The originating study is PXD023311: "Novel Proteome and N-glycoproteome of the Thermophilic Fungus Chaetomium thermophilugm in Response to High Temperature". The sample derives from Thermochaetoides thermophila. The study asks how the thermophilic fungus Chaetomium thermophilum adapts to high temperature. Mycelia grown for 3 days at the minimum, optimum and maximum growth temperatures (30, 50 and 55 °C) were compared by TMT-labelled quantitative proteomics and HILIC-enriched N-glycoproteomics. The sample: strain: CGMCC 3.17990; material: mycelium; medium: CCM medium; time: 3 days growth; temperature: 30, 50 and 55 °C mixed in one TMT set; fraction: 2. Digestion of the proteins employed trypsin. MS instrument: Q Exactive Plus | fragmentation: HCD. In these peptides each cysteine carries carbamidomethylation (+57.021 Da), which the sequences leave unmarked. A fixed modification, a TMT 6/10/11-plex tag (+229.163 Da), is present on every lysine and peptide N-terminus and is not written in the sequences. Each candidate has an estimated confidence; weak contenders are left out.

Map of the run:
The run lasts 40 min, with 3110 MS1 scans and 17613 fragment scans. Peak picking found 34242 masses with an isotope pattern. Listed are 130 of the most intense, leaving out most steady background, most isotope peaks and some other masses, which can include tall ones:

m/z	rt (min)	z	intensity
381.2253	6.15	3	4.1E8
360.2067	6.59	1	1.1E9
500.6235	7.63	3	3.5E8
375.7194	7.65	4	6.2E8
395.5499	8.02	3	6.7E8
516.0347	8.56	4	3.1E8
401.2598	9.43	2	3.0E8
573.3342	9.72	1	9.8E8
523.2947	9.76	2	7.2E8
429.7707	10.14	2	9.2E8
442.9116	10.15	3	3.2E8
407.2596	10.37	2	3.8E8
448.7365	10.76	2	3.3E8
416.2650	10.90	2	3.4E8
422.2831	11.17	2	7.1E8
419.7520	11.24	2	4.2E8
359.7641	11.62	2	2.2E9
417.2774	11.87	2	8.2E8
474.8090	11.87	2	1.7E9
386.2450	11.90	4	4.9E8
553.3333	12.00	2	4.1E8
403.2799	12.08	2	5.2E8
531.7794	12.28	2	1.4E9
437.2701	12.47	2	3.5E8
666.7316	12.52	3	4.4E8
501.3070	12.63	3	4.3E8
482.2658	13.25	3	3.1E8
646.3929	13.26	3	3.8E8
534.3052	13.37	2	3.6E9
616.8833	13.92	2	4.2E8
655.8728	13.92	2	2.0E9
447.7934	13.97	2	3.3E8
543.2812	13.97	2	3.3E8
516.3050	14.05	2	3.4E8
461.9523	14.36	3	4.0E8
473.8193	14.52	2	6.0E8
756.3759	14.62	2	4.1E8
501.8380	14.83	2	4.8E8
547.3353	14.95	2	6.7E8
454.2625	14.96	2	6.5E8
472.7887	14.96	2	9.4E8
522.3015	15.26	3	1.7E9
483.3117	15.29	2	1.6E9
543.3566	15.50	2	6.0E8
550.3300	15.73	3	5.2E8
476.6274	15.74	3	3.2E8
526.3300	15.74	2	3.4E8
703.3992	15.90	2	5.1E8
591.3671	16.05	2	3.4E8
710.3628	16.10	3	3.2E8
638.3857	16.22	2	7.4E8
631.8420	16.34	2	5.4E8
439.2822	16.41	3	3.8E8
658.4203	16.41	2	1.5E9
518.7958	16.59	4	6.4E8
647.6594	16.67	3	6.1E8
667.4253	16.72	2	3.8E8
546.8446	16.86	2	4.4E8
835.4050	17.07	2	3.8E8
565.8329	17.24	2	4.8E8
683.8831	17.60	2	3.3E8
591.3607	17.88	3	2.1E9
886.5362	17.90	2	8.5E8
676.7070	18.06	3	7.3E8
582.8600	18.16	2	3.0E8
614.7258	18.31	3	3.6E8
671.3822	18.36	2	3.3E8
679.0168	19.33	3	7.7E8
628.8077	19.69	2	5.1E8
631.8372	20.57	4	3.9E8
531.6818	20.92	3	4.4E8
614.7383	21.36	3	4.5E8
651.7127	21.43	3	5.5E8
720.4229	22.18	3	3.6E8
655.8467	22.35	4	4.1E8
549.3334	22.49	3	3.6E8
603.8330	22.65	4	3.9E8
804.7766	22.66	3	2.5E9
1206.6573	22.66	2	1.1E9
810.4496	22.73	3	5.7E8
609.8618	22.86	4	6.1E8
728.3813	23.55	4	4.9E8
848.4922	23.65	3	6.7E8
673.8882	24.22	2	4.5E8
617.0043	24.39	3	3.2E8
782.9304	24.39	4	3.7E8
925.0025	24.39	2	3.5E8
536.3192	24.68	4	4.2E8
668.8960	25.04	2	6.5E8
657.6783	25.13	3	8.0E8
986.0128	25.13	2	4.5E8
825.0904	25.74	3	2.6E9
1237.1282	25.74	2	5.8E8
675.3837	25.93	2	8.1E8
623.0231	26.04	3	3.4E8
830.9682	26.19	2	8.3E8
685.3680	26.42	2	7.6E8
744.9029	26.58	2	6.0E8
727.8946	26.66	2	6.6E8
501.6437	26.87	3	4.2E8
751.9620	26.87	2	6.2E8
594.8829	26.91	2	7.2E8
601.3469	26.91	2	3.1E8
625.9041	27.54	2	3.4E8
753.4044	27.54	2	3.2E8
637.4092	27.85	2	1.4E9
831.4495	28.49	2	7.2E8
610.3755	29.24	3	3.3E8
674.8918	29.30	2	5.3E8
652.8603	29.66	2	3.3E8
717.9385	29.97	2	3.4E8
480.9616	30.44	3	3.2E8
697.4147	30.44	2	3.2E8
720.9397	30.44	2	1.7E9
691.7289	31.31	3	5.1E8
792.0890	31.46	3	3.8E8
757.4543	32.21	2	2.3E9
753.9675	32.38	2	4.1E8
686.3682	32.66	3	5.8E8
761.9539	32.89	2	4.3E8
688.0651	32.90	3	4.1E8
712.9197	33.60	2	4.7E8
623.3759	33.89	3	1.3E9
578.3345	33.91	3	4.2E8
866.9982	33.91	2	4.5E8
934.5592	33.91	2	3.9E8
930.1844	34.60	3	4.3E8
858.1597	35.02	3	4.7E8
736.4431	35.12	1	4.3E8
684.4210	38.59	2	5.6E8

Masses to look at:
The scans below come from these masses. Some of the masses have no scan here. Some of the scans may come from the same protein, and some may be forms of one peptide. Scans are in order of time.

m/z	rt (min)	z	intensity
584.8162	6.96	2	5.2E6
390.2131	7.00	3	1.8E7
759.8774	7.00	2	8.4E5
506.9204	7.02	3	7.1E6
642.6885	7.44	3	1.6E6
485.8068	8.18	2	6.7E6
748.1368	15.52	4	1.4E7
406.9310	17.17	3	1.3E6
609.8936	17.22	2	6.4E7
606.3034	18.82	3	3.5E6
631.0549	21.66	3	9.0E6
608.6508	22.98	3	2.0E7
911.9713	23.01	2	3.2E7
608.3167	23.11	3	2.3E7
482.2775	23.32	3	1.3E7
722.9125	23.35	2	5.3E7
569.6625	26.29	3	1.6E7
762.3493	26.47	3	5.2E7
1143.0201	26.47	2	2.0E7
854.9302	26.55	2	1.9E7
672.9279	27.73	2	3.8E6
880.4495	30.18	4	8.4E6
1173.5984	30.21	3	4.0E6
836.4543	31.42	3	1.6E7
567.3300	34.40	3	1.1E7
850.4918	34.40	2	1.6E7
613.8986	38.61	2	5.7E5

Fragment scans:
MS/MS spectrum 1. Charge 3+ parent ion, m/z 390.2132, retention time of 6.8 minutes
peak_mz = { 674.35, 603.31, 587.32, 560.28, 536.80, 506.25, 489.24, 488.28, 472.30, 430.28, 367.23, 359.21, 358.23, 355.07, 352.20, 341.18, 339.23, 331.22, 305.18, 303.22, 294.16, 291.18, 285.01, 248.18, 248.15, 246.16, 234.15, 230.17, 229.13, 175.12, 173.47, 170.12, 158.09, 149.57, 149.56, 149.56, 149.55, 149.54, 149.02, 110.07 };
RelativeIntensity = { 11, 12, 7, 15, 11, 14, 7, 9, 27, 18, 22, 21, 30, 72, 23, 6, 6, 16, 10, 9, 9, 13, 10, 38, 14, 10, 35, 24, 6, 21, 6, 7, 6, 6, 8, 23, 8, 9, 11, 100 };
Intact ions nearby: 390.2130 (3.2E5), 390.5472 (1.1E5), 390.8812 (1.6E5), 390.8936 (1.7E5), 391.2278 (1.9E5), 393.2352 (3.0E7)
Candidate: AGHADEIAR, probability 0.90
Annotated peaks: 110.07 is immonium H, 158.09 is y1-17, 175.12 is y1, 229.13 is y2-17, 230.17 is whole tag, 246.16 is y2, 248.15 is b3^2+, 341.18 is b5^2+, 358.23 is b2, 488.28 is y4, 603.31 is y5, 674.35 is y6

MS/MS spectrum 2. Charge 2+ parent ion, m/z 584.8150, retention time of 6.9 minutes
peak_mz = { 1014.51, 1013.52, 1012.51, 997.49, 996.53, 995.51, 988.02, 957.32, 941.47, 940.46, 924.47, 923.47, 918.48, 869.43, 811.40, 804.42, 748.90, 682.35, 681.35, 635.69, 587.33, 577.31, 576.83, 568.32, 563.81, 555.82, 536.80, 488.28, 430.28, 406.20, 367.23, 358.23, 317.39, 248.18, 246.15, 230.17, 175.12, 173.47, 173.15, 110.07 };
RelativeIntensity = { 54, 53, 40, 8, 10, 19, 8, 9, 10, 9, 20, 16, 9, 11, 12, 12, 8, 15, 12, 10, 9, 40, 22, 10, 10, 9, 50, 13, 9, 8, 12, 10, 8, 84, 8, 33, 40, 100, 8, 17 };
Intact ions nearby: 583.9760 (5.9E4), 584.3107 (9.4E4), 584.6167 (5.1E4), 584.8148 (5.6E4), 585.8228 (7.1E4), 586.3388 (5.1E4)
Candidate: AGHADEIAR, probability 0.45 or something else, probability 0.55
Annotated peaks: 110.07 is immonium H, 175.12 is y1, 230.17 is whole tag, 246.15 is y2, 358.23 is b2, 406.20 is y7^2+, 488.28 is y4, 681.35 is b5, 811.40 is y7, 923.47 is b7

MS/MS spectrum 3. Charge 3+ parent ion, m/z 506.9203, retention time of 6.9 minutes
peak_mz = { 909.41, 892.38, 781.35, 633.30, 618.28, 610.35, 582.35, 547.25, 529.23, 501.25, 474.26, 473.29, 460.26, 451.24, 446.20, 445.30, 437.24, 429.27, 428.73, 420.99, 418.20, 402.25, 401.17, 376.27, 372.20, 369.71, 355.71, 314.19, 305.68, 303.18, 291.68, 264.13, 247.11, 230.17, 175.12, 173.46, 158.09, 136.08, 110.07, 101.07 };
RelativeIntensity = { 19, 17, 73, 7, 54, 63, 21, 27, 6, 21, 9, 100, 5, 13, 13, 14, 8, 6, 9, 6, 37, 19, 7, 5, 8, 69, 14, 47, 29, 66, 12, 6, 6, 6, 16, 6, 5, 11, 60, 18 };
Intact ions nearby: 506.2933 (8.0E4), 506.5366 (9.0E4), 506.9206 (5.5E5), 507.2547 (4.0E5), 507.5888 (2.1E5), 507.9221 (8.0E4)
Candidate: ATAHQYAEN(deam)GAR, probability 0.99
Annotated peaks: 101.07 is immonium Q, 110.07 is immonium H, 136.08 is immonium Y, 158.09 is y1-17, 175.12 is y1, 230.17 is whole tag, 303.18 is y3, 305.68 is b4^2+, 369.71 is b5^2+, 401.17 is y4-17, 402.25 is b2, 418.20 is y4, 445.30 is a3, 446.20 is y8-18^2+, 451.24 is b6^2+, 473.29 is b3, 501.25 is parent-17^3+, 529.23 is y5-18, 547.25 is y5, 582.35 is a4, 610.35 is b4, 618.28 is y6, 781.35 is y7, 892.38 is y8-17, 909.41 is y8

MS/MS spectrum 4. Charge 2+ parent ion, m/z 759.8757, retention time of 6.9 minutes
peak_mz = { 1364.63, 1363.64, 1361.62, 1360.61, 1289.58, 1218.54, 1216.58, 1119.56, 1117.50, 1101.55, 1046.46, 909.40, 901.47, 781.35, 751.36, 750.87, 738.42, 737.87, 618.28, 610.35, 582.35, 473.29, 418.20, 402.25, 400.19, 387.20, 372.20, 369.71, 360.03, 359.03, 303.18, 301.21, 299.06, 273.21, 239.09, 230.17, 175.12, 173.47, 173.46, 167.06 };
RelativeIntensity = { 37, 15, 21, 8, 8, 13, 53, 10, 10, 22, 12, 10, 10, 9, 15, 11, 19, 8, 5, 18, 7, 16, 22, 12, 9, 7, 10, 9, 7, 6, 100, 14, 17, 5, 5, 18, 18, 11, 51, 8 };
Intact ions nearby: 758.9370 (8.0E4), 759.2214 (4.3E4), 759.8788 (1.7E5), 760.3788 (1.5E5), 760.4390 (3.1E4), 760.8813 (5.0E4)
Same neutral mass as scan 3, in a different charge state and at about the same time. Shared peaks include scan 3's b3, b4, y1, y3, y4, y6, y7 and y8.
Candidate: ATAHQYAEN(deam)GAR, probability 0.99
Annotated peaks: 175.12 is y1, 230.17 is whole tag, 273.21 is a1, 301.21 is b1, 303.18 is y3, 400.19 is y4-18, 402.25 is b2, 418.20 is y4, 473.29 is b3, 582.35 is a4, 610.35 is b4, 618.28 is y6, 738.42 is b5, 750.87 is parent-18^2+, 751.36 is parent-17^2+, 781.35 is y7, 901.47 is b6, 909.40 is y8, 1046.46 is y9, 1101.55 is b8, 1117.50 is y10, 1216.58 is b9, 1218.54 is y11

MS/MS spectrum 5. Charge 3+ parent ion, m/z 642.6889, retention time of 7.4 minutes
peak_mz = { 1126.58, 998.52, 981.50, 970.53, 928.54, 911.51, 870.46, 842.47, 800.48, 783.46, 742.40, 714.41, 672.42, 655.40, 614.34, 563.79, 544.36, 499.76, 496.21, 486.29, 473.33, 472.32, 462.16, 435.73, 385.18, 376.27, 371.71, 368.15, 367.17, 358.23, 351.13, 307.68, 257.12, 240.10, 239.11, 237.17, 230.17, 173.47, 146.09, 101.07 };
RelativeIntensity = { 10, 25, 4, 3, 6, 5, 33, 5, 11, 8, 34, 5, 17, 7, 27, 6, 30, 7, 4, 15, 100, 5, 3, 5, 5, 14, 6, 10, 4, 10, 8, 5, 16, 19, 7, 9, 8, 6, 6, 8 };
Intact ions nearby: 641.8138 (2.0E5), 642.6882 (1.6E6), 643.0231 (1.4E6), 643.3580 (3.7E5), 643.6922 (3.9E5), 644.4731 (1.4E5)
Candidate: QQQQQQQQQAPK, probability 0.99
Annotated peaks: 101.07 is immonium Q, 230.17 is whole tag, 237.17 is y2^2+, 257.12 is internal QQ, 358.23 is b1, 376.27 is y1, 385.18 is internal QQQ, 473.33 is y2, 486.29 is b2, 544.36 is y3, 614.34 is b3, 655.40 is y4-17, 672.42 is y4, 714.41 is a4, 742.40 is b4, 783.46 is y5-17, 800.48 is y5, 842.47 is a5, 870.46 is b5, 911.51 is y6-17, 928.54 is y6, 970.53 is a6, 981.50 is b6-17, 998.52 is b6, 1126.58 is b7

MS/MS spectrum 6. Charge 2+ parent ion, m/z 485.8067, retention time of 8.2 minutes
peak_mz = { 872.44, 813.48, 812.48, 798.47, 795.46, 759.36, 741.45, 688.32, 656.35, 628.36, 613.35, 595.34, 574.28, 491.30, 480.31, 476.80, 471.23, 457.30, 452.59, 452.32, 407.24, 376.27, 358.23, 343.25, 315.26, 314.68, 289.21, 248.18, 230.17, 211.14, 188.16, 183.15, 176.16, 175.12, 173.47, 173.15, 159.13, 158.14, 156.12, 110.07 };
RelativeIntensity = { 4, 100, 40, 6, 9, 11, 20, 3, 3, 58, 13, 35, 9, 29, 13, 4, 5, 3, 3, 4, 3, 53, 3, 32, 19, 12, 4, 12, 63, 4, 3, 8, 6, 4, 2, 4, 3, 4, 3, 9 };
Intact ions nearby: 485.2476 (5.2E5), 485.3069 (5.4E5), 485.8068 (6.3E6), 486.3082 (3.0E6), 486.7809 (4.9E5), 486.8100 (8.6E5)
Candidate: no confident match

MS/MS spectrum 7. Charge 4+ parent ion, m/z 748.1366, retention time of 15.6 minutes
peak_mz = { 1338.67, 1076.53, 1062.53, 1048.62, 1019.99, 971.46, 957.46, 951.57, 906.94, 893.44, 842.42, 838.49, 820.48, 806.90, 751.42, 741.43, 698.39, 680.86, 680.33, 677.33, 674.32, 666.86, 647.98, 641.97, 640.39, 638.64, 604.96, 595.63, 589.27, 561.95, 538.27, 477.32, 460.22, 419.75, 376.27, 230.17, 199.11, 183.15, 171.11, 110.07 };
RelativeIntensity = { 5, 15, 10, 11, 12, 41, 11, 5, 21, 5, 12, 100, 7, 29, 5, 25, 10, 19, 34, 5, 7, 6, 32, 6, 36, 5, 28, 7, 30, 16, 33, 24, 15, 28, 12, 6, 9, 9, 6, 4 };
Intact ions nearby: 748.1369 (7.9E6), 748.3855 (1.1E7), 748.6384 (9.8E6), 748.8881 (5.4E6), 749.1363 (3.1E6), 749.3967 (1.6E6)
Candidate: DDEPPPRPAGVHDAEEPLPTYTK, probability 0.99
Annotated peaks: 110.07 is immonium H, 171.11 is internal PT-28, 199.11 is internal PT, 230.17 is whole tag, 376.27 is y1, 419.75 is y5^2+, 460.22 is b2, 477.32 is y2, 538.27 is b13^3+, 561.95 is b14^3+, 589.27 is b3, 604.96 is b15^3+, 640.39 is y3, 647.98 is b16^3+, 680.33 is b17^3+, 680.86 is b11^2+, 741.43 is y4, 806.90 is b13^2+, 820.48 is y5-18, 838.49 is y5, 842.42 is b14^2+, 906.94 is b15^2+, 951.57 is y6, 971.46 is b16^2+, 1019.99 is b17^2+, 1048.62 is y7, 1076.53 is b18^2+

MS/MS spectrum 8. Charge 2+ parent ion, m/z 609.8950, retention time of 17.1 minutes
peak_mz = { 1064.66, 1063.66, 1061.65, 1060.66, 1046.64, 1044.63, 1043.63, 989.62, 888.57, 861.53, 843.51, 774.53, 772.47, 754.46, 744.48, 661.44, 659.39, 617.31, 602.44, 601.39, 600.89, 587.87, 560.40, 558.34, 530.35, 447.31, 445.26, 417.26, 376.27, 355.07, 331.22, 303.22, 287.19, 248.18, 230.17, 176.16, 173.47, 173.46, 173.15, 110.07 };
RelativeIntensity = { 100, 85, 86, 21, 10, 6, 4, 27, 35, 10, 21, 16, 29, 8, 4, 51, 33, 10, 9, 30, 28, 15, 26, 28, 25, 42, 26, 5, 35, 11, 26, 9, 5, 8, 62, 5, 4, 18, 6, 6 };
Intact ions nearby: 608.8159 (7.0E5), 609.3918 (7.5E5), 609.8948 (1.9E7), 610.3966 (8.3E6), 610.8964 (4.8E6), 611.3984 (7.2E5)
Candidate: TNITIAK, probability 0.99
Annotated peaks: 230.17 is whole tag, 303.22 is a1, 331.22 is b1, 376.27 is y1, 417.26 is a2, 445.26 is b2, 447.31 is y2, 530.35 is a3, 558.34 is b3, 560.40 is y3, 600.89 is parent-18^2+, 601.39 is parent-18^2+ M+1, 659.39 is b4, 661.44 is y4, 744.48 is a5, 754.46 is b5-18, 772.47 is b5, 774.53 is y5, 843.51 is b6, 888.57 is y6

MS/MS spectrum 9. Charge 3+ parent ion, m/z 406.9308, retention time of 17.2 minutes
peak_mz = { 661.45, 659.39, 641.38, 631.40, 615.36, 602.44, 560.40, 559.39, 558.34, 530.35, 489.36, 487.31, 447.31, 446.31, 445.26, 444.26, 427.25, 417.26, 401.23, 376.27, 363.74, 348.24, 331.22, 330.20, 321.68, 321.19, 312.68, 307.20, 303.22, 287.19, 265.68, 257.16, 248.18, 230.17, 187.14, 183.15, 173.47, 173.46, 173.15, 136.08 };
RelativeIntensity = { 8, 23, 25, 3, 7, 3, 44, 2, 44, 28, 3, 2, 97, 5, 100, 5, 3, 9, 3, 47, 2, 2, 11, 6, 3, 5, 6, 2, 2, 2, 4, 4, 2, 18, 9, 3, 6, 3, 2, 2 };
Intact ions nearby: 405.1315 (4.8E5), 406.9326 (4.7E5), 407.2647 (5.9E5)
Same neutral mass as scan 8, at another charge and at about the same time. Shared peaks include scan 8's b1, b2, b3, b4, y1, y2, y3 and y4.
Candidate: TNITIAK, probability 0.99
Annotated peaks: 230.17 is whole tag, 303.22 is a1, 331.22 is b1, 376.27 is y1, 417.26 is a2, 427.25 is b2-18, 445.26 is b2, 447.31 is y2, 530.35 is a3, 558.34 is b3, 560.40 is y3, 631.40 is a4, 641.38 is b4-18, 659.39 is b4, 661.45 is y4

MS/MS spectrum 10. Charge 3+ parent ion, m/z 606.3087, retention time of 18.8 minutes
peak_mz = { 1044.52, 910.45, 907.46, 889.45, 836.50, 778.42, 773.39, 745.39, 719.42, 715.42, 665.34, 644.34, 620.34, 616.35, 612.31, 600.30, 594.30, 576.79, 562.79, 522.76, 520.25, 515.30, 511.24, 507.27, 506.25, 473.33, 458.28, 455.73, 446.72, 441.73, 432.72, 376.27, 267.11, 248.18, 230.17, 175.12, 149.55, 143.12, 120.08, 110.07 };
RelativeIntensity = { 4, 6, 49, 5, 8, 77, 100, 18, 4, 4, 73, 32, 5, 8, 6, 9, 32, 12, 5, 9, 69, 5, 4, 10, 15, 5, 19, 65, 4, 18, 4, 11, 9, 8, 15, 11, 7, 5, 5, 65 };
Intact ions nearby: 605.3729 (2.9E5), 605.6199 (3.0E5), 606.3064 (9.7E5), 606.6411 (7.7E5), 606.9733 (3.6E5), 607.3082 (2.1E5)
Candidate: IDGEEHEIASGFQR, probability 0.90
Annotated peaks: 110.07 is immonium H, 120.08 is immonium F, 175.12 is y1, 230.17 is whole tag, 267.11 is internal EH, 446.72 is b6-18^2+, 455.73 is b6^2+, 458.28 is b2, 507.27 is y4, 511.24 is b7-18^2+, 515.30 is b3, 520.25 is b7^2+, 522.76 is y9^2+, 576.79 is b8^2+, 594.30 is y5, 600.30 is parent-18^3+, 612.31 is b9^2+, 616.35 is a4, 644.34 is b4, 665.34 is y6, 745.39 is a5, 773.39 is b5, 778.42 is y7, 889.45 is y8-18, 907.46 is y8, 910.45 is b6, 1044.52 is y9

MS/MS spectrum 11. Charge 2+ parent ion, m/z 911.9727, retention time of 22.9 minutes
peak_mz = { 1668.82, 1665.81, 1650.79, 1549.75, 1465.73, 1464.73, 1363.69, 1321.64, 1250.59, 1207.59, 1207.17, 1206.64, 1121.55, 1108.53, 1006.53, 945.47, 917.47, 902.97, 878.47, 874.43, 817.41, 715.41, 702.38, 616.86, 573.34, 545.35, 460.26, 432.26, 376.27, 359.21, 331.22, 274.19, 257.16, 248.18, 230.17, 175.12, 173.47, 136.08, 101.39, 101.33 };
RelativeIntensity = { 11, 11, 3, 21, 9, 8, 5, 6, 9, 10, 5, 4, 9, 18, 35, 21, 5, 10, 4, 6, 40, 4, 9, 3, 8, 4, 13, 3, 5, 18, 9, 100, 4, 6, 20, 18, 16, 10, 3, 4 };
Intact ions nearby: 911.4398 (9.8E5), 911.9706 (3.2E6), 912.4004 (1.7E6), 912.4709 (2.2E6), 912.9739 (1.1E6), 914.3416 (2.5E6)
Candidate: ETIEDGAYVNLDVR, probability 0.99
Annotated peaks: 136.08 is immonium Y, 175.12 is y1, 230.17 is whole tag, 257.16 is y2-17, 274.19 is y2, 331.22 is a1, 359.21 is b1, 432.26 is a2, 460.26 is b2, 545.35 is a3, 573.34 is b3, 702.38 is b4, 715.41 is y6, 817.41 is b5, 874.43 is b6, 878.47 is y7, 902.97 is parent-18^2+, 917.47 is a7, 945.47 is b7, 1006.53 is y9, 1108.53 is b8, 1121.55 is y10, 1207.59 is b9, 1250.59 is y11, 1321.64 is b10, 1363.69 is y12, 1464.73 is y13, 1465.73 is y13 M+1, 1549.75 is b12

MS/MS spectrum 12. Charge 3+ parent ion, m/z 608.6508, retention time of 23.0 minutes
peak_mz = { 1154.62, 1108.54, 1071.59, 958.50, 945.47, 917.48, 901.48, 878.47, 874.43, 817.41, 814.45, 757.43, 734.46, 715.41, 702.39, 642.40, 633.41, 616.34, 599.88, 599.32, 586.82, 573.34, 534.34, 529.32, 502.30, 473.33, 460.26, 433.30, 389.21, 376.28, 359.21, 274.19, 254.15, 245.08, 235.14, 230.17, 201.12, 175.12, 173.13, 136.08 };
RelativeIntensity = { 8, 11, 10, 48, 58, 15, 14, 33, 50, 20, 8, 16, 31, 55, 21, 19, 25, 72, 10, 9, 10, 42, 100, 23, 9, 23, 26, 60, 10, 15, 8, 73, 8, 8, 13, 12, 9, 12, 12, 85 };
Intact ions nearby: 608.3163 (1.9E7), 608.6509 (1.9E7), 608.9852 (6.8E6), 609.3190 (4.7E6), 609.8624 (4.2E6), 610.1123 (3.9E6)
Candidate: ETIEDGAYVNLDVR selected as M+1, probability 0.99
Annotated peaks: 136.08 is immonium Y, 175.12 is y1, 230.17 is whole tag, 245.08 is internal ED, 274.19 is y2, 359.21 is b1, 389.21 is y3, 460.26 is b2, 502.30 is y4, 573.34 is b3, 599.32 is y5-17, 616.34 is y5, 702.39 is b4, 715.41 is y6, 817.41 is b5, 874.43 is b6, 878.47 is y7, 917.48 is a7, 945.47 is b7, 1108.54 is b8

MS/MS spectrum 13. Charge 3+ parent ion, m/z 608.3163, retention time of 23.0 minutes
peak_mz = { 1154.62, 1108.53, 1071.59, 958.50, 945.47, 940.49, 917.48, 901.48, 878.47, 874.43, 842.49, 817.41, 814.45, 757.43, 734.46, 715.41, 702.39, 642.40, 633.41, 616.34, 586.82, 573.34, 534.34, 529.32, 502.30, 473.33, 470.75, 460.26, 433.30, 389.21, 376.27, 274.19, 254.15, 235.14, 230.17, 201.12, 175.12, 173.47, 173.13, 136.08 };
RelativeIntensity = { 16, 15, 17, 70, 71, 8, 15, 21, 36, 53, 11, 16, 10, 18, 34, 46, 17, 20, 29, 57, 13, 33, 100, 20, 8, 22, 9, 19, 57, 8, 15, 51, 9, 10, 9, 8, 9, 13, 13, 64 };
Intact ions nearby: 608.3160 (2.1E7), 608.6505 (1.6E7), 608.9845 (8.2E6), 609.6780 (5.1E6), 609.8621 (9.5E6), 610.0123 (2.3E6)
The same neutral mass as scan 11, at another charge and at about the same time. Recurring here: that scan's b5, b6, b7, b8, y1, y2, y6 and y7.
Candidate: ETIEDGAYVNLDVR, probability 0.99
Annotated peaks: 136.08 is immonium Y, 175.12 is y1, 230.17 is whole tag, 274.19 is y2, 389.21 is y3, 460.26 is b2, 502.30 is y4, 573.34 is b3, 616.34 is y5, 702.39 is b4, 715.41 is y6, 817.41 is b5, 874.43 is b6, 878.47 is y7, 917.48 is a7, 945.47 is b7, 1108.53 is b8

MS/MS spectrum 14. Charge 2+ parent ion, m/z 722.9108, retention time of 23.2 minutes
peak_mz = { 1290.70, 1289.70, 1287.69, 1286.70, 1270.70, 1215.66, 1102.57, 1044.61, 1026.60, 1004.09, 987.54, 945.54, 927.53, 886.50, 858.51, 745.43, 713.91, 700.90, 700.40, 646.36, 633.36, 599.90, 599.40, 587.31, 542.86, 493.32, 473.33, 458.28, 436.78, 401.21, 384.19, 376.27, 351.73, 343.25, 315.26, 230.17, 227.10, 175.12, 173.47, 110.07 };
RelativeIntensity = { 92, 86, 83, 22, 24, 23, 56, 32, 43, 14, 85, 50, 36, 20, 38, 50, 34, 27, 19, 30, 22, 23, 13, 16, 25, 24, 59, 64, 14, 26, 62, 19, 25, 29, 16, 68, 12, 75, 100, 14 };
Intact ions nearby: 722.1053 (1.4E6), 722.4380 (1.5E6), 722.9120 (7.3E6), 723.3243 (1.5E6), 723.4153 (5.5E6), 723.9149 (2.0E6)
Candidate: LDTSVLSVPER, probability 0.99
Annotated peaks: 175.12 is y1, 227.10 is internal PE, 230.17 is whole tag, 315.26 is a1, 343.25 is b1, 384.19 is y3-17, 401.21 is y3, 458.28 is b2, 587.31 is y5, 646.36 is b4, 700.40 is y6, 713.91 is parent-18^2+, 745.43 is b5, 858.51 is b6, 886.50 is y8, 927.53 is b7-18, 945.54 is b7, 987.54 is y9, 1026.60 is b8-18, 1044.61 is b8, 1102.57 is y10, 1270.70 is b10

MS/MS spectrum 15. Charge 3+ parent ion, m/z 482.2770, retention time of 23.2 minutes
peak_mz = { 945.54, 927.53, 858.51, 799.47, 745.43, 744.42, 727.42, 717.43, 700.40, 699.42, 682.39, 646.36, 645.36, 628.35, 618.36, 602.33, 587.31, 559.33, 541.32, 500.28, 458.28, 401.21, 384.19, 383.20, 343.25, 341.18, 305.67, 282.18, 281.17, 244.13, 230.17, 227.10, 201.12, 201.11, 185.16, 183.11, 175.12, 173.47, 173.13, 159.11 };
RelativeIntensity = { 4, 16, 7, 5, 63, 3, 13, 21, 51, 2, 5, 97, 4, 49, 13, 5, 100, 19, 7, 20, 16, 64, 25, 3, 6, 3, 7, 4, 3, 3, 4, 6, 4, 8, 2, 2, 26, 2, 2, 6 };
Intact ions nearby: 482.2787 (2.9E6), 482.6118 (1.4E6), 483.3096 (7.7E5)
Same neutral mass as scan 14, in a different charge state and at about the same time. The peaks in common include that scan's b4, b5, b6, b7, y1, y3, y5 and y6.
Candidate: LDTSVLSVPER, probability 0.99
Annotated peaks: 173.13 is internal LS-28, 175.12 is y1, 183.11 is internal LS-18, 201.11 is y3^2+, 201.12 is internal LS, 227.10 is internal PE, 230.17 is whole tag, 343.25 is b1, 383.20 is y3-18, 384.19 is y3-17, 401.21 is y3, 458.28 is b2, 500.28 is y4, 541.32 is b3-18, 559.33 is b3, 587.31 is y5, 618.36 is a4, 628.35 is b4-18, 646.36 is b4, 682.39 is y6-18, 700.40 is y6, 717.43 is a5, 727.42 is b5-18, 745.43 is b5, 799.47 is y7, 858.51 is b6, 927.53 is b7-18, 945.54 is b7

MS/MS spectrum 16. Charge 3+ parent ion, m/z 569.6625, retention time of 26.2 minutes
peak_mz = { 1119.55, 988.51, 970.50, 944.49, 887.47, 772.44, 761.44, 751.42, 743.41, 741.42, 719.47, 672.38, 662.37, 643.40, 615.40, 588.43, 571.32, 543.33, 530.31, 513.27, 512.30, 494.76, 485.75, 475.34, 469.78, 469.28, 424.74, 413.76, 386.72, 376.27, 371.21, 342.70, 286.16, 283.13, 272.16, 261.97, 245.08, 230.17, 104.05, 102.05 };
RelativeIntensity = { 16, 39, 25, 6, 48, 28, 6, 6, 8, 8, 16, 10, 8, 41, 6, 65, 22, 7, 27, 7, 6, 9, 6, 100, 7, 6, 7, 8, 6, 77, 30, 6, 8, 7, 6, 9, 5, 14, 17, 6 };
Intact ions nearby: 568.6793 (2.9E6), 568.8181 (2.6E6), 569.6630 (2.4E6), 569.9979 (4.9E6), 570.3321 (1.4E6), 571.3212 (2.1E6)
Candidate: VGGSLEDTMLVK, probability 0.99
Annotated peaks: 102.05 is immonium E, 104.05 is immonium M, 230.17 is whole tag, 245.08 is internal ED, 376.27 is y1, 475.34 is y2, 512.30 is b4-18, 530.31 is b4, 588.43 is y3, 615.40 is a5, 643.40 is b5, 719.47 is y4, 772.44 is b6, 887.47 is b7, 970.50 is b8-18, 988.51 is b8, 1119.55 is b9

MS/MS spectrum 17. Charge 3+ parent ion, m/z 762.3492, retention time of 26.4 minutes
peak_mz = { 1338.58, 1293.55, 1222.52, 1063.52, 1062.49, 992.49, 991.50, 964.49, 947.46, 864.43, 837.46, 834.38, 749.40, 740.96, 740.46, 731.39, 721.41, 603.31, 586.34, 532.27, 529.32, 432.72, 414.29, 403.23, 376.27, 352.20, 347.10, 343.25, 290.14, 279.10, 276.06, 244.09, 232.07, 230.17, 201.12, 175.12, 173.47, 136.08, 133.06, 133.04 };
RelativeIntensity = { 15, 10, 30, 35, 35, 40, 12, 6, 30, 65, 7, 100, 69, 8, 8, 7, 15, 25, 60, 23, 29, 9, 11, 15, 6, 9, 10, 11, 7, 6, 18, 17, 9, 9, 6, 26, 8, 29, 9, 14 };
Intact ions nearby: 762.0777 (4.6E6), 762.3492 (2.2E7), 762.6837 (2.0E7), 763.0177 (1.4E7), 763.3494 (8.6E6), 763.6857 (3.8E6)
Candidate: IADGYDQACDIACAELDR, probability 0.99
Annotated peaks: 133.04 is immonium C(cam), 136.08 is immonium Y, 175.12 is y1, 230.17 is whole tag, 232.07 is internal AC, 244.09 is internal DQ, 276.06 is internal CD, 279.10 is internal YD, 290.14 is y2, 343.25 is b1, 347.10 is internal ACD, 403.23 is y3, 414.29 is b2, 529.32 is b3, 532.27 is y4, 586.34 is b4, 603.31 is y5, 721.41 is a5, 731.39 is b5-18, 749.40 is b5, 834.38 is y7, 864.43 is b6, 947.46 is y8, 964.49 is a7, 992.49 is b7, 1062.49 is y9, 1063.52 is b8, 1222.52 is y10, 1293.55 is y11, 1338.58 is b10

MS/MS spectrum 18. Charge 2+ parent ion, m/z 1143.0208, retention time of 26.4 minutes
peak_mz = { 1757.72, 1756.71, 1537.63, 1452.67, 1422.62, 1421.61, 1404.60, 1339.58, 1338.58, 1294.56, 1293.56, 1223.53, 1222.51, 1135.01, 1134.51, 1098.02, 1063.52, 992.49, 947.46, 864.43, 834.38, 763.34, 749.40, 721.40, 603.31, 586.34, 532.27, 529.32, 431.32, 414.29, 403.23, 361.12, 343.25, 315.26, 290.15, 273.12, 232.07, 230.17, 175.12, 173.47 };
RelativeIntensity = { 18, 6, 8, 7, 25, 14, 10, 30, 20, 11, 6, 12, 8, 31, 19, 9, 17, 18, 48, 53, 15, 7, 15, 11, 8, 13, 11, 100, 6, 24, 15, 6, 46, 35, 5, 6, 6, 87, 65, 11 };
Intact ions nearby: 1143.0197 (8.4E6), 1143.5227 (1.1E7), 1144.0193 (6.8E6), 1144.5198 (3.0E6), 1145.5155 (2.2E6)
Same neutral mass as scan 17, at another charge and at about the same time. Shared peaks include scan 17's y2, y3, y4, y5, y7, y8, y10 and y11.
Candidate: IADGYDQACDIACAELDR, probability 0.99
Annotated peaks: 175.12 is y1, 230.17 is whole tag, 232.07 is internal AC, 273.12 is y2-17, 290.15 is y2, 315.26 is a1, 343.25 is b1, 361.12 is internal CAE, 403.23 is y3, 414.29 is b2, 529.32 is b3, 532.27 is y4, 586.34 is b4, 603.31 is y5, 721.40 is a5, 749.40 is b5, 763.34 is y6, 834.38 is y7, 864.43 is b6, 947.46 is y8, 992.49 is b7, 1063.52 is b8, 1134.51 is parent-17^2+, 1135.01 is parent-17^2+ M+1, 1222.51 is y10, 1223.53 is y10 M+1, 1293.56 is y11, 1338.58 is b10, 1339.58 is b10 M+1, 1421.61 is y12, 1756.71 is y15

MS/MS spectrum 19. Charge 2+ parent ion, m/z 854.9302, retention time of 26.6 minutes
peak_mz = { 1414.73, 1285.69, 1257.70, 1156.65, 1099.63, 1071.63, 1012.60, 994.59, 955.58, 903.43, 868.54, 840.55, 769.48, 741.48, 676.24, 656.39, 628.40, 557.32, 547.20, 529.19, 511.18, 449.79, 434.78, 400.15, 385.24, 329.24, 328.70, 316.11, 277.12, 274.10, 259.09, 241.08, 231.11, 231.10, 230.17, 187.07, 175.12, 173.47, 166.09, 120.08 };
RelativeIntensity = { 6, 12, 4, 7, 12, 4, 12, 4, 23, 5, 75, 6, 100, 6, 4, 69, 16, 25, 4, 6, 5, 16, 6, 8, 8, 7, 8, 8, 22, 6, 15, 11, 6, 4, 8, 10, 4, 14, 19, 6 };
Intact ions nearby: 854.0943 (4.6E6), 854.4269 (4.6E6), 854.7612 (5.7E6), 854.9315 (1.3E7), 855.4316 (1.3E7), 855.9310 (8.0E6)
Candidate: VNNVIVSGSGEEEF, probability 0.99
Annotated peaks: 120.08 is immonium F, 166.09 is y1, 187.07 is internal GE, 230.17 is whole tag, 231.10 is internal EE-28, 241.08 is internal EE-18, 259.09 is internal EE, 274.10 is internal SGE, 277.12 is y2-18, 316.11 is internal GEE, 329.24 is b1, 557.32 is b3, 628.40 is a4, 656.39 is b4, 741.48 is a5, 769.48 is b5, 840.55 is a6, 868.54 is b6, 955.58 is b7, 994.59 is b8-18, 1012.60 is b8, 1071.63 is a9, 1099.63 is b9, 1156.65 is b10, 1257.70 is a11, 1285.69 is b11, 1414.73 is b12

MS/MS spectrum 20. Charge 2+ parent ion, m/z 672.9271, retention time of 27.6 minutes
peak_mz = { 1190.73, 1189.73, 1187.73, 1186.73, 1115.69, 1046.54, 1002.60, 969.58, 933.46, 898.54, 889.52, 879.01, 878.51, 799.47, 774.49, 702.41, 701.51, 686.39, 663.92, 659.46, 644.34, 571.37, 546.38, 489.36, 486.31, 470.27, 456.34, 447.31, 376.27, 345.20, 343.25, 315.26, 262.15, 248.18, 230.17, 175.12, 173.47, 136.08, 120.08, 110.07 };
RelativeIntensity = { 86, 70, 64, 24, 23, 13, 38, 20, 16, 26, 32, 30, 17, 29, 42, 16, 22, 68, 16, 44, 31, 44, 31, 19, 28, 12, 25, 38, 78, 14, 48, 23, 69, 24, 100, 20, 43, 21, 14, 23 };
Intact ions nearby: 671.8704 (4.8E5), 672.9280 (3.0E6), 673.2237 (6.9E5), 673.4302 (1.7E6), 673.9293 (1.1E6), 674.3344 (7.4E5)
Candidate: IIDDALVK, probability 0.40 or IDIDALVK, probability 0.20 or IDIDLAVK, probability 0.15 or something else, probability 0.25
The order of two neighbouring residues is in doubt.
Annotated peaks (best match): 230.17 is whole tag, 315.26 is a1, 343.25 is b1, 376.27 is y1, 456.34 is b2, 571.37 is b3, 659.46 is y4, 663.92 is parent-18^2+, 686.39 is b4, 774.49 is y5, 889.52 is y6, 969.58 is b7, 1002.60 is y7

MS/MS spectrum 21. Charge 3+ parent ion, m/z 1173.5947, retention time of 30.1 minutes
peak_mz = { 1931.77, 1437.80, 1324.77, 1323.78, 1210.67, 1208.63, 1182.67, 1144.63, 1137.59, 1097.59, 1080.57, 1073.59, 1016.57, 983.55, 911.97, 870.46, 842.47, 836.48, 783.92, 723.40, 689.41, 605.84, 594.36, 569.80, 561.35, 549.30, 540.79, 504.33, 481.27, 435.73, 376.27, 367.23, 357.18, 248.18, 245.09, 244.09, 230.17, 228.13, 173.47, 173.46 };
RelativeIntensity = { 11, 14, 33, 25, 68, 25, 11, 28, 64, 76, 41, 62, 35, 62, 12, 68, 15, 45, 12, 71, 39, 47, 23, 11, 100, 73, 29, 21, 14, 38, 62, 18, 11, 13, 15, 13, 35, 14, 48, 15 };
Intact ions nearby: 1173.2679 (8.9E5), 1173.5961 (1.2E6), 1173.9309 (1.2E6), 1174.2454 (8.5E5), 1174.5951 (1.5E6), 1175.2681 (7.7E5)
Candidate: HNLEFINILNEDGTLNENAGPM(ox)FQGQK selected as M+1, probability 0.80 or HNLEFINILNEDGTLN(deam)ENAGPM(ox)FQGQK, probability 0.10 or HNLEFINILNEDGTLNEN(deam)AGPM(ox)FQGQK, probability 0.05
Deamidation and a 13C precursor both add about 1 Da.
Annotated peaks (best match): 228.13 is internal NL, 230.17 is whole tag, 244.09 is internal NE, 245.09 is internal PM(ox), 357.18 is internal NLE, 367.23 is b1, 376.27 is y1, 435.73 is b5^2+, 481.27 is b2, 504.33 is y2, 540.79 is y7^2+, 549.30 is b7^2+, 561.35 is y3, 594.36 is b3, 605.84 is b8^2+, 689.41 is y4, 723.40 is b4, 783.92 is b11^2+, 836.48 is y5, 842.47 is a5, 870.46 is b5, 983.55 is b6, 1016.57 is y7-64, 1073.59 is y8-64, 1080.57 is y7, 1097.59 is b7, 1137.59 is y8, 1144.63 is y9-64, 1208.63 is y9, 1210.67 is b8, 1437.80 is b10

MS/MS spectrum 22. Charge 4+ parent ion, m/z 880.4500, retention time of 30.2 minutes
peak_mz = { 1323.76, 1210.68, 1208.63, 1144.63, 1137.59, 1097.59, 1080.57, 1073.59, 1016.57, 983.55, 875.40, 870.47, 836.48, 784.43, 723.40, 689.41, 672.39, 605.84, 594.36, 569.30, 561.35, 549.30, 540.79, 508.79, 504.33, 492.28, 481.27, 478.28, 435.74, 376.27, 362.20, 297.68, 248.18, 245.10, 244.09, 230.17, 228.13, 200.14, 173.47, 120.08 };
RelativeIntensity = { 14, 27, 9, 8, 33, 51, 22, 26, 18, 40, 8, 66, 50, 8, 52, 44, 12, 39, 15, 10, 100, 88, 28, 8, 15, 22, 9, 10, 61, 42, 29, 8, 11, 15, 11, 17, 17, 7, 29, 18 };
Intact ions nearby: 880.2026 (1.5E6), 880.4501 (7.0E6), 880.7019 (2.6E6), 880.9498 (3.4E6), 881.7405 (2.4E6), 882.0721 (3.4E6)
Candidate: HNLEFINILNEDGTLNENAGPM(ox)FQGQK selected as M+1, probability 0.90
Annotated peaks: 120.08 is immonium F, 200.14 is internal NL-28, 228.13 is internal NL, 230.17 is whole tag, 244.09 is internal NE, 245.10 is internal PM(ox), 297.68 is b3^2+, 362.20 is b4^2+, 376.27 is y1, 435.74 is b5^2+, 481.27 is b2, 492.28 is b6^2+, 504.33 is y2, 508.79 is y7-64^2+, 540.79 is y7^2+, 549.30 is b7^2+, 561.35 is y3, 569.30 is y8^2+, 594.36 is b3, 605.84 is b8^2+, 672.39 is y4-17, 689.41 is y4, 723.40 is b4, 836.48 is y5, 870.47 is b5, 983.55 is b6, 1016.57 is y7-64, 1073.59 is y8-64, 1080.57 is y7, 1097.59 is b7, 1137.59 is y8, 1144.63 is y9-64, 1208.63 is y9, 1210.68 is b8, 1323.76 is b9

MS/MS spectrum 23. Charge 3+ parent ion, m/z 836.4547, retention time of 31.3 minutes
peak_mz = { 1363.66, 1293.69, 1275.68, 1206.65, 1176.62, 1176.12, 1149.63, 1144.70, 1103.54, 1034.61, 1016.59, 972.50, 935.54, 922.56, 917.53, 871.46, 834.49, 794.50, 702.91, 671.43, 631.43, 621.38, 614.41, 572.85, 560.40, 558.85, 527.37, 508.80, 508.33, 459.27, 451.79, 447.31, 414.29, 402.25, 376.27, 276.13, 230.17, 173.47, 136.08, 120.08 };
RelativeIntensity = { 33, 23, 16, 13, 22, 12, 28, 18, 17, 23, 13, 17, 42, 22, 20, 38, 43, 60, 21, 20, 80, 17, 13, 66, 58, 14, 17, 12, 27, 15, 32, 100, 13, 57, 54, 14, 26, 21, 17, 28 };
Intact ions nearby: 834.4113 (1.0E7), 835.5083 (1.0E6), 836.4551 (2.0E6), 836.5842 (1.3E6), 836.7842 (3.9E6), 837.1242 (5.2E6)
Candidate: TKDVIEPYMTPQWWVR, probability 0.99
Annotated peaks: 136.08 is immonium Y, 230.17 is whole tag, 402.25 is b3^2+, 451.79 is b4^2+, 508.33 is b5^2+, 572.85 is b6^2+, 621.38 is b7^2+, 702.91 is b8^2+, 871.46 is y6, 972.50 is y7, 1103.54 is y8, 1144.70 is b6, 1363.66 is y10

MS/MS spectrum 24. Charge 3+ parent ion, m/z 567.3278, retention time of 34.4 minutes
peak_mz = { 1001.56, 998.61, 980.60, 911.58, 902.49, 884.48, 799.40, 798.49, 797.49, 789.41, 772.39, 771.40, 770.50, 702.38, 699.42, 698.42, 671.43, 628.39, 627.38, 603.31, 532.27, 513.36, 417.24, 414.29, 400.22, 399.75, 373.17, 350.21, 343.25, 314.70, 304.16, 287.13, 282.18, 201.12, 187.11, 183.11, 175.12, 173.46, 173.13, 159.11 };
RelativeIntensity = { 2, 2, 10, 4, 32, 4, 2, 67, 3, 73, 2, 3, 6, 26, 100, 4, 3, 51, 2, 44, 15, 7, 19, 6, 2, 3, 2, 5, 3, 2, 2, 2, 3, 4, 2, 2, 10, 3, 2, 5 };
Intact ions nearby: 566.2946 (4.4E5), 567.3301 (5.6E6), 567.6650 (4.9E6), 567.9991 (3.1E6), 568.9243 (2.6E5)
Candidate: IAVDAVLSVADLER, probability 0.99
Annotated peaks: 159.11 is internal SV-28, 173.13 is internal LS-28, 175.12 is y1, 183.11 is internal LS-18, 187.11 is internal SV, 201.12 is internal LS, 287.13 is y2-17, 304.16 is y2, 343.25 is b1, 373.17 is internal SVAD, 400.22 is y3-17, 414.29 is b2, 417.24 is y3, 513.36 is b3, 532.27 is y4, 603.31 is y5, 628.39 is b4, 671.43 is a5, 699.42 is b5, 702.38 is y6, 770.50 is a6, 771.40 is y7-18, 789.41 is y7, 798.49 is b6, 884.48 is y8-18, 902.49 is y8, 911.58 is b7, 980.60 is b8-18, 998.61 is b8, 1001.56 is y9

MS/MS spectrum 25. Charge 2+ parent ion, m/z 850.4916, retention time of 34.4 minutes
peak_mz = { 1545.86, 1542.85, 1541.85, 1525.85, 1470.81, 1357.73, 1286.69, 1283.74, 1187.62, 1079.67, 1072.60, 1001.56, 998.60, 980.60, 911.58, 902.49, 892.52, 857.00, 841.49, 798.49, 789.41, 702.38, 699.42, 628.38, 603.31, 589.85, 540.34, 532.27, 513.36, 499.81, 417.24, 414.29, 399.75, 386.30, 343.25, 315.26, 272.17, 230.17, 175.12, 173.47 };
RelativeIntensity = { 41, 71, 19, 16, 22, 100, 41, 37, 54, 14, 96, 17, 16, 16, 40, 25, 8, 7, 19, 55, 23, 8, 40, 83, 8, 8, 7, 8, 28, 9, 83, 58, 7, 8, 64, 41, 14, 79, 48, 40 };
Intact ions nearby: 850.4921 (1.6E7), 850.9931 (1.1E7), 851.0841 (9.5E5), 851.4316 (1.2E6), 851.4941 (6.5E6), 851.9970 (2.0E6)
The same neutral mass as scan 24, at another charge and at about the same time. Shared peaks include scan 24's y1, y3, y4, y5, y6, y7, y8 and y9.
Candidate: IAVDAVLSVADLER, probability 0.99
Annotated peaks: 175.12 is y1, 230.17 is whole tag, 315.26 is a1, 343.25 is b1, 386.30 is a2, 414.29 is b2, 417.24 is y3, 513.36 is b3, 532.27 is y4, 603.31 is y5, 628.38 is b4, 699.42 is b5, 702.38 is y6, 789.41 is y7, 798.49 is b6, 841.49 is parent-18^2+, 902.49 is y8, 911.58 is b7, 980.60 is b8-18, 998.60 is b8, 1001.56 is y9, 1072.60 is y10, 1079.67 is b9-18, 1187.62 is y11, 1283.74 is b11, 1286.69 is y12, 1357.73 is y13, 1525.85 is b13

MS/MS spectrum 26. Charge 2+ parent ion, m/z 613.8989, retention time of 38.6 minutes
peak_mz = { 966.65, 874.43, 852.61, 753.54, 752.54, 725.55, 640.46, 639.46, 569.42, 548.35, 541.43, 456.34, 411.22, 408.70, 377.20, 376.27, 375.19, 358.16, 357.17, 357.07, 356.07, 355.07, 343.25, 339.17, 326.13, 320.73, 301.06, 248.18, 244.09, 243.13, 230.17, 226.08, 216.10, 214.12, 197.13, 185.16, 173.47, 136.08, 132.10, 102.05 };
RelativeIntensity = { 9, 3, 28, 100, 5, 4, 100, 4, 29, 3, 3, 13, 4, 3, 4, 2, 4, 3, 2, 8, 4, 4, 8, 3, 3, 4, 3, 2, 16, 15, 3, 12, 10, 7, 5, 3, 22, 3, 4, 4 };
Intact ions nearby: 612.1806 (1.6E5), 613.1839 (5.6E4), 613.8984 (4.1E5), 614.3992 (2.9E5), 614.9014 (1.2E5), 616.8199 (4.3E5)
Candidate: ILIALVNEL, probability 0.99
Annotated peaks: 102.05 is immonium E, 132.10 is y1, 214.12 is internal VN, 216.10 is internal NE-28, 226.08 is internal NE-18, 230.17 is whole tag, 243.13 is y2-18, 244.09 is internal NE, 343.25 is b1, 357.17 is y3-18, 358.16 is y3-17, 375.19 is y3, 456.34 is b2, 541.43 is a3, 569.42 is b3, 640.46 is b4, 725.55 is a5, 753.54 is b5, 852.61 is b6, 966.65 is b7

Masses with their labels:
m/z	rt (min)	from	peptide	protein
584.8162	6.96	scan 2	AGHADEIAR (only a guess)	Uncharacterized protein (G0RZ45), if the peptide is right
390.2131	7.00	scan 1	AGHADEIAR	Uncharacterized protein (G0RZ45)
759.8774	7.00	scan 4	ATAHQYAEN(deam)GAR	Uncharacterized protein (G0RZ45)
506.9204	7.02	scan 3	ATAHQYAEN(deam)GAR	Uncharacterized protein (G0RZ45)
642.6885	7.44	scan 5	QQQQQQQQQAPK	Valine--tRNA ligase, mitochondrial (G0S102)
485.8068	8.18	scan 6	not assigned	-
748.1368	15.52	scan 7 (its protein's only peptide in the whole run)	DDEPPPRPAGVHDAEEPLPTYTK	Hsp90 chaperone protein kinase-targeting subunit (G0S6B8) (rests on one peptide)
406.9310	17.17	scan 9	TNITIAK	Valine--tRNA ligase, mitochondrial (G0S102)
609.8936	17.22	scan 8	TNITIAK	Valine--tRNA ligase, mitochondrial (G0S102)
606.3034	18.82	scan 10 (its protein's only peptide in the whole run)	IDGEEHEIASGFQR	Uncharacterized protein (G0SB54) (rests on one peptide)
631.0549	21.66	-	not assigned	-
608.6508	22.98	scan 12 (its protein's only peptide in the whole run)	ETIEDGAYVNLDVR selected as M+1	Phosphatidylglycerol/phosphatidylinositol transfer protein (G0S3R7) (rests on one peptide)
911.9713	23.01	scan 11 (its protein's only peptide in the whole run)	ETIEDGAYVNLDVR	Phosphatidylglycerol/phosphatidylinositol transfer protein (G0S3R7) (rests on one peptide)
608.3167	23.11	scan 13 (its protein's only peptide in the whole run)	ETIEDGAYVNLDVR	Phosphatidylglycerol/phosphatidylinositol transfer protein (G0S3R7) (rests on one peptide)
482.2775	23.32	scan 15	LDTSVLSVPER	Valine--tRNA ligase, mitochondrial (G0S102)
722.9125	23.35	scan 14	LDTSVLSVPER	Valine--tRNA ligase, mitochondrial (G0S102)
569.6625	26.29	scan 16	VGGSLEDTMLVK	T-complex protein 1 subunit epsilon (G0S918)
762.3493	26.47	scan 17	IADGYDQACDIACAELDR	T-complex protein 1 subunit epsilon (G0S918)
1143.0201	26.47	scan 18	IADGYDQACDIACAELDR	T-complex protein 1 subunit epsilon (G0S918)
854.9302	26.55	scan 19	VNNVIVSGSGEEEF	T-complex protein 1 subunit epsilon (G0S918)
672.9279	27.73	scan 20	IIDDALVK (only a guess)	-
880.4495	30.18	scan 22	HNLEFINILNEDGTLNENAGPM(ox)FQGQK selected as M+1	Valine--tRNA ligase, mitochondrial (G0S102)
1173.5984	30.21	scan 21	HNLEFINILNEDGTLNENAGPM(ox)FQGQK selected as M+1 (uncertain)	Valine--tRNA ligase, mitochondrial (G0S102)
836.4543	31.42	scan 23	TKDVIEPYMTPQWWVR	Valine--tRNA ligase, mitochondrial (G0S102)
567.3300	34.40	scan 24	IAVDAVLSVADLER	T-complex protein 1 subunit epsilon (G0S918)
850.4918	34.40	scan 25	IAVDAVLSVADLER	T-complex protein 1 subunit epsilon (G0S918)
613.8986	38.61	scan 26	ILIALVNEL	Uncharacterized protein (G0S8P4)

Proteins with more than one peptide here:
- Scans 1, 3 and 4: 2 peptides of Uncharacterized protein (CTHT_0001660, G0RZ45, Chaetomium thermophilum). These scans cover residues 53-64 and 260-268 of its 304 residues. Scan 2 may belong here too.
- Scans 5, 8, 9, 14, 15, 21, 22 and 23: 5 peptides of Valine--tRNA ligase, mitochondrial (CTHT_0011860, G0S102, Chaetomium thermophilum). These scans cover residues 47-58, 375-401, 435-450, 739-749 and 979-985 of its 1037 residues.
- Scans 16, 17, 18, 19, 24 and 25: 4 peptides of T-complex protein 1 subunit epsilon (CTHT_0044220, G0S918, Chaetomium thermophilum). These scans cover residues 139-156, 194-207, 221-232 and 538-551 of its 551 residues.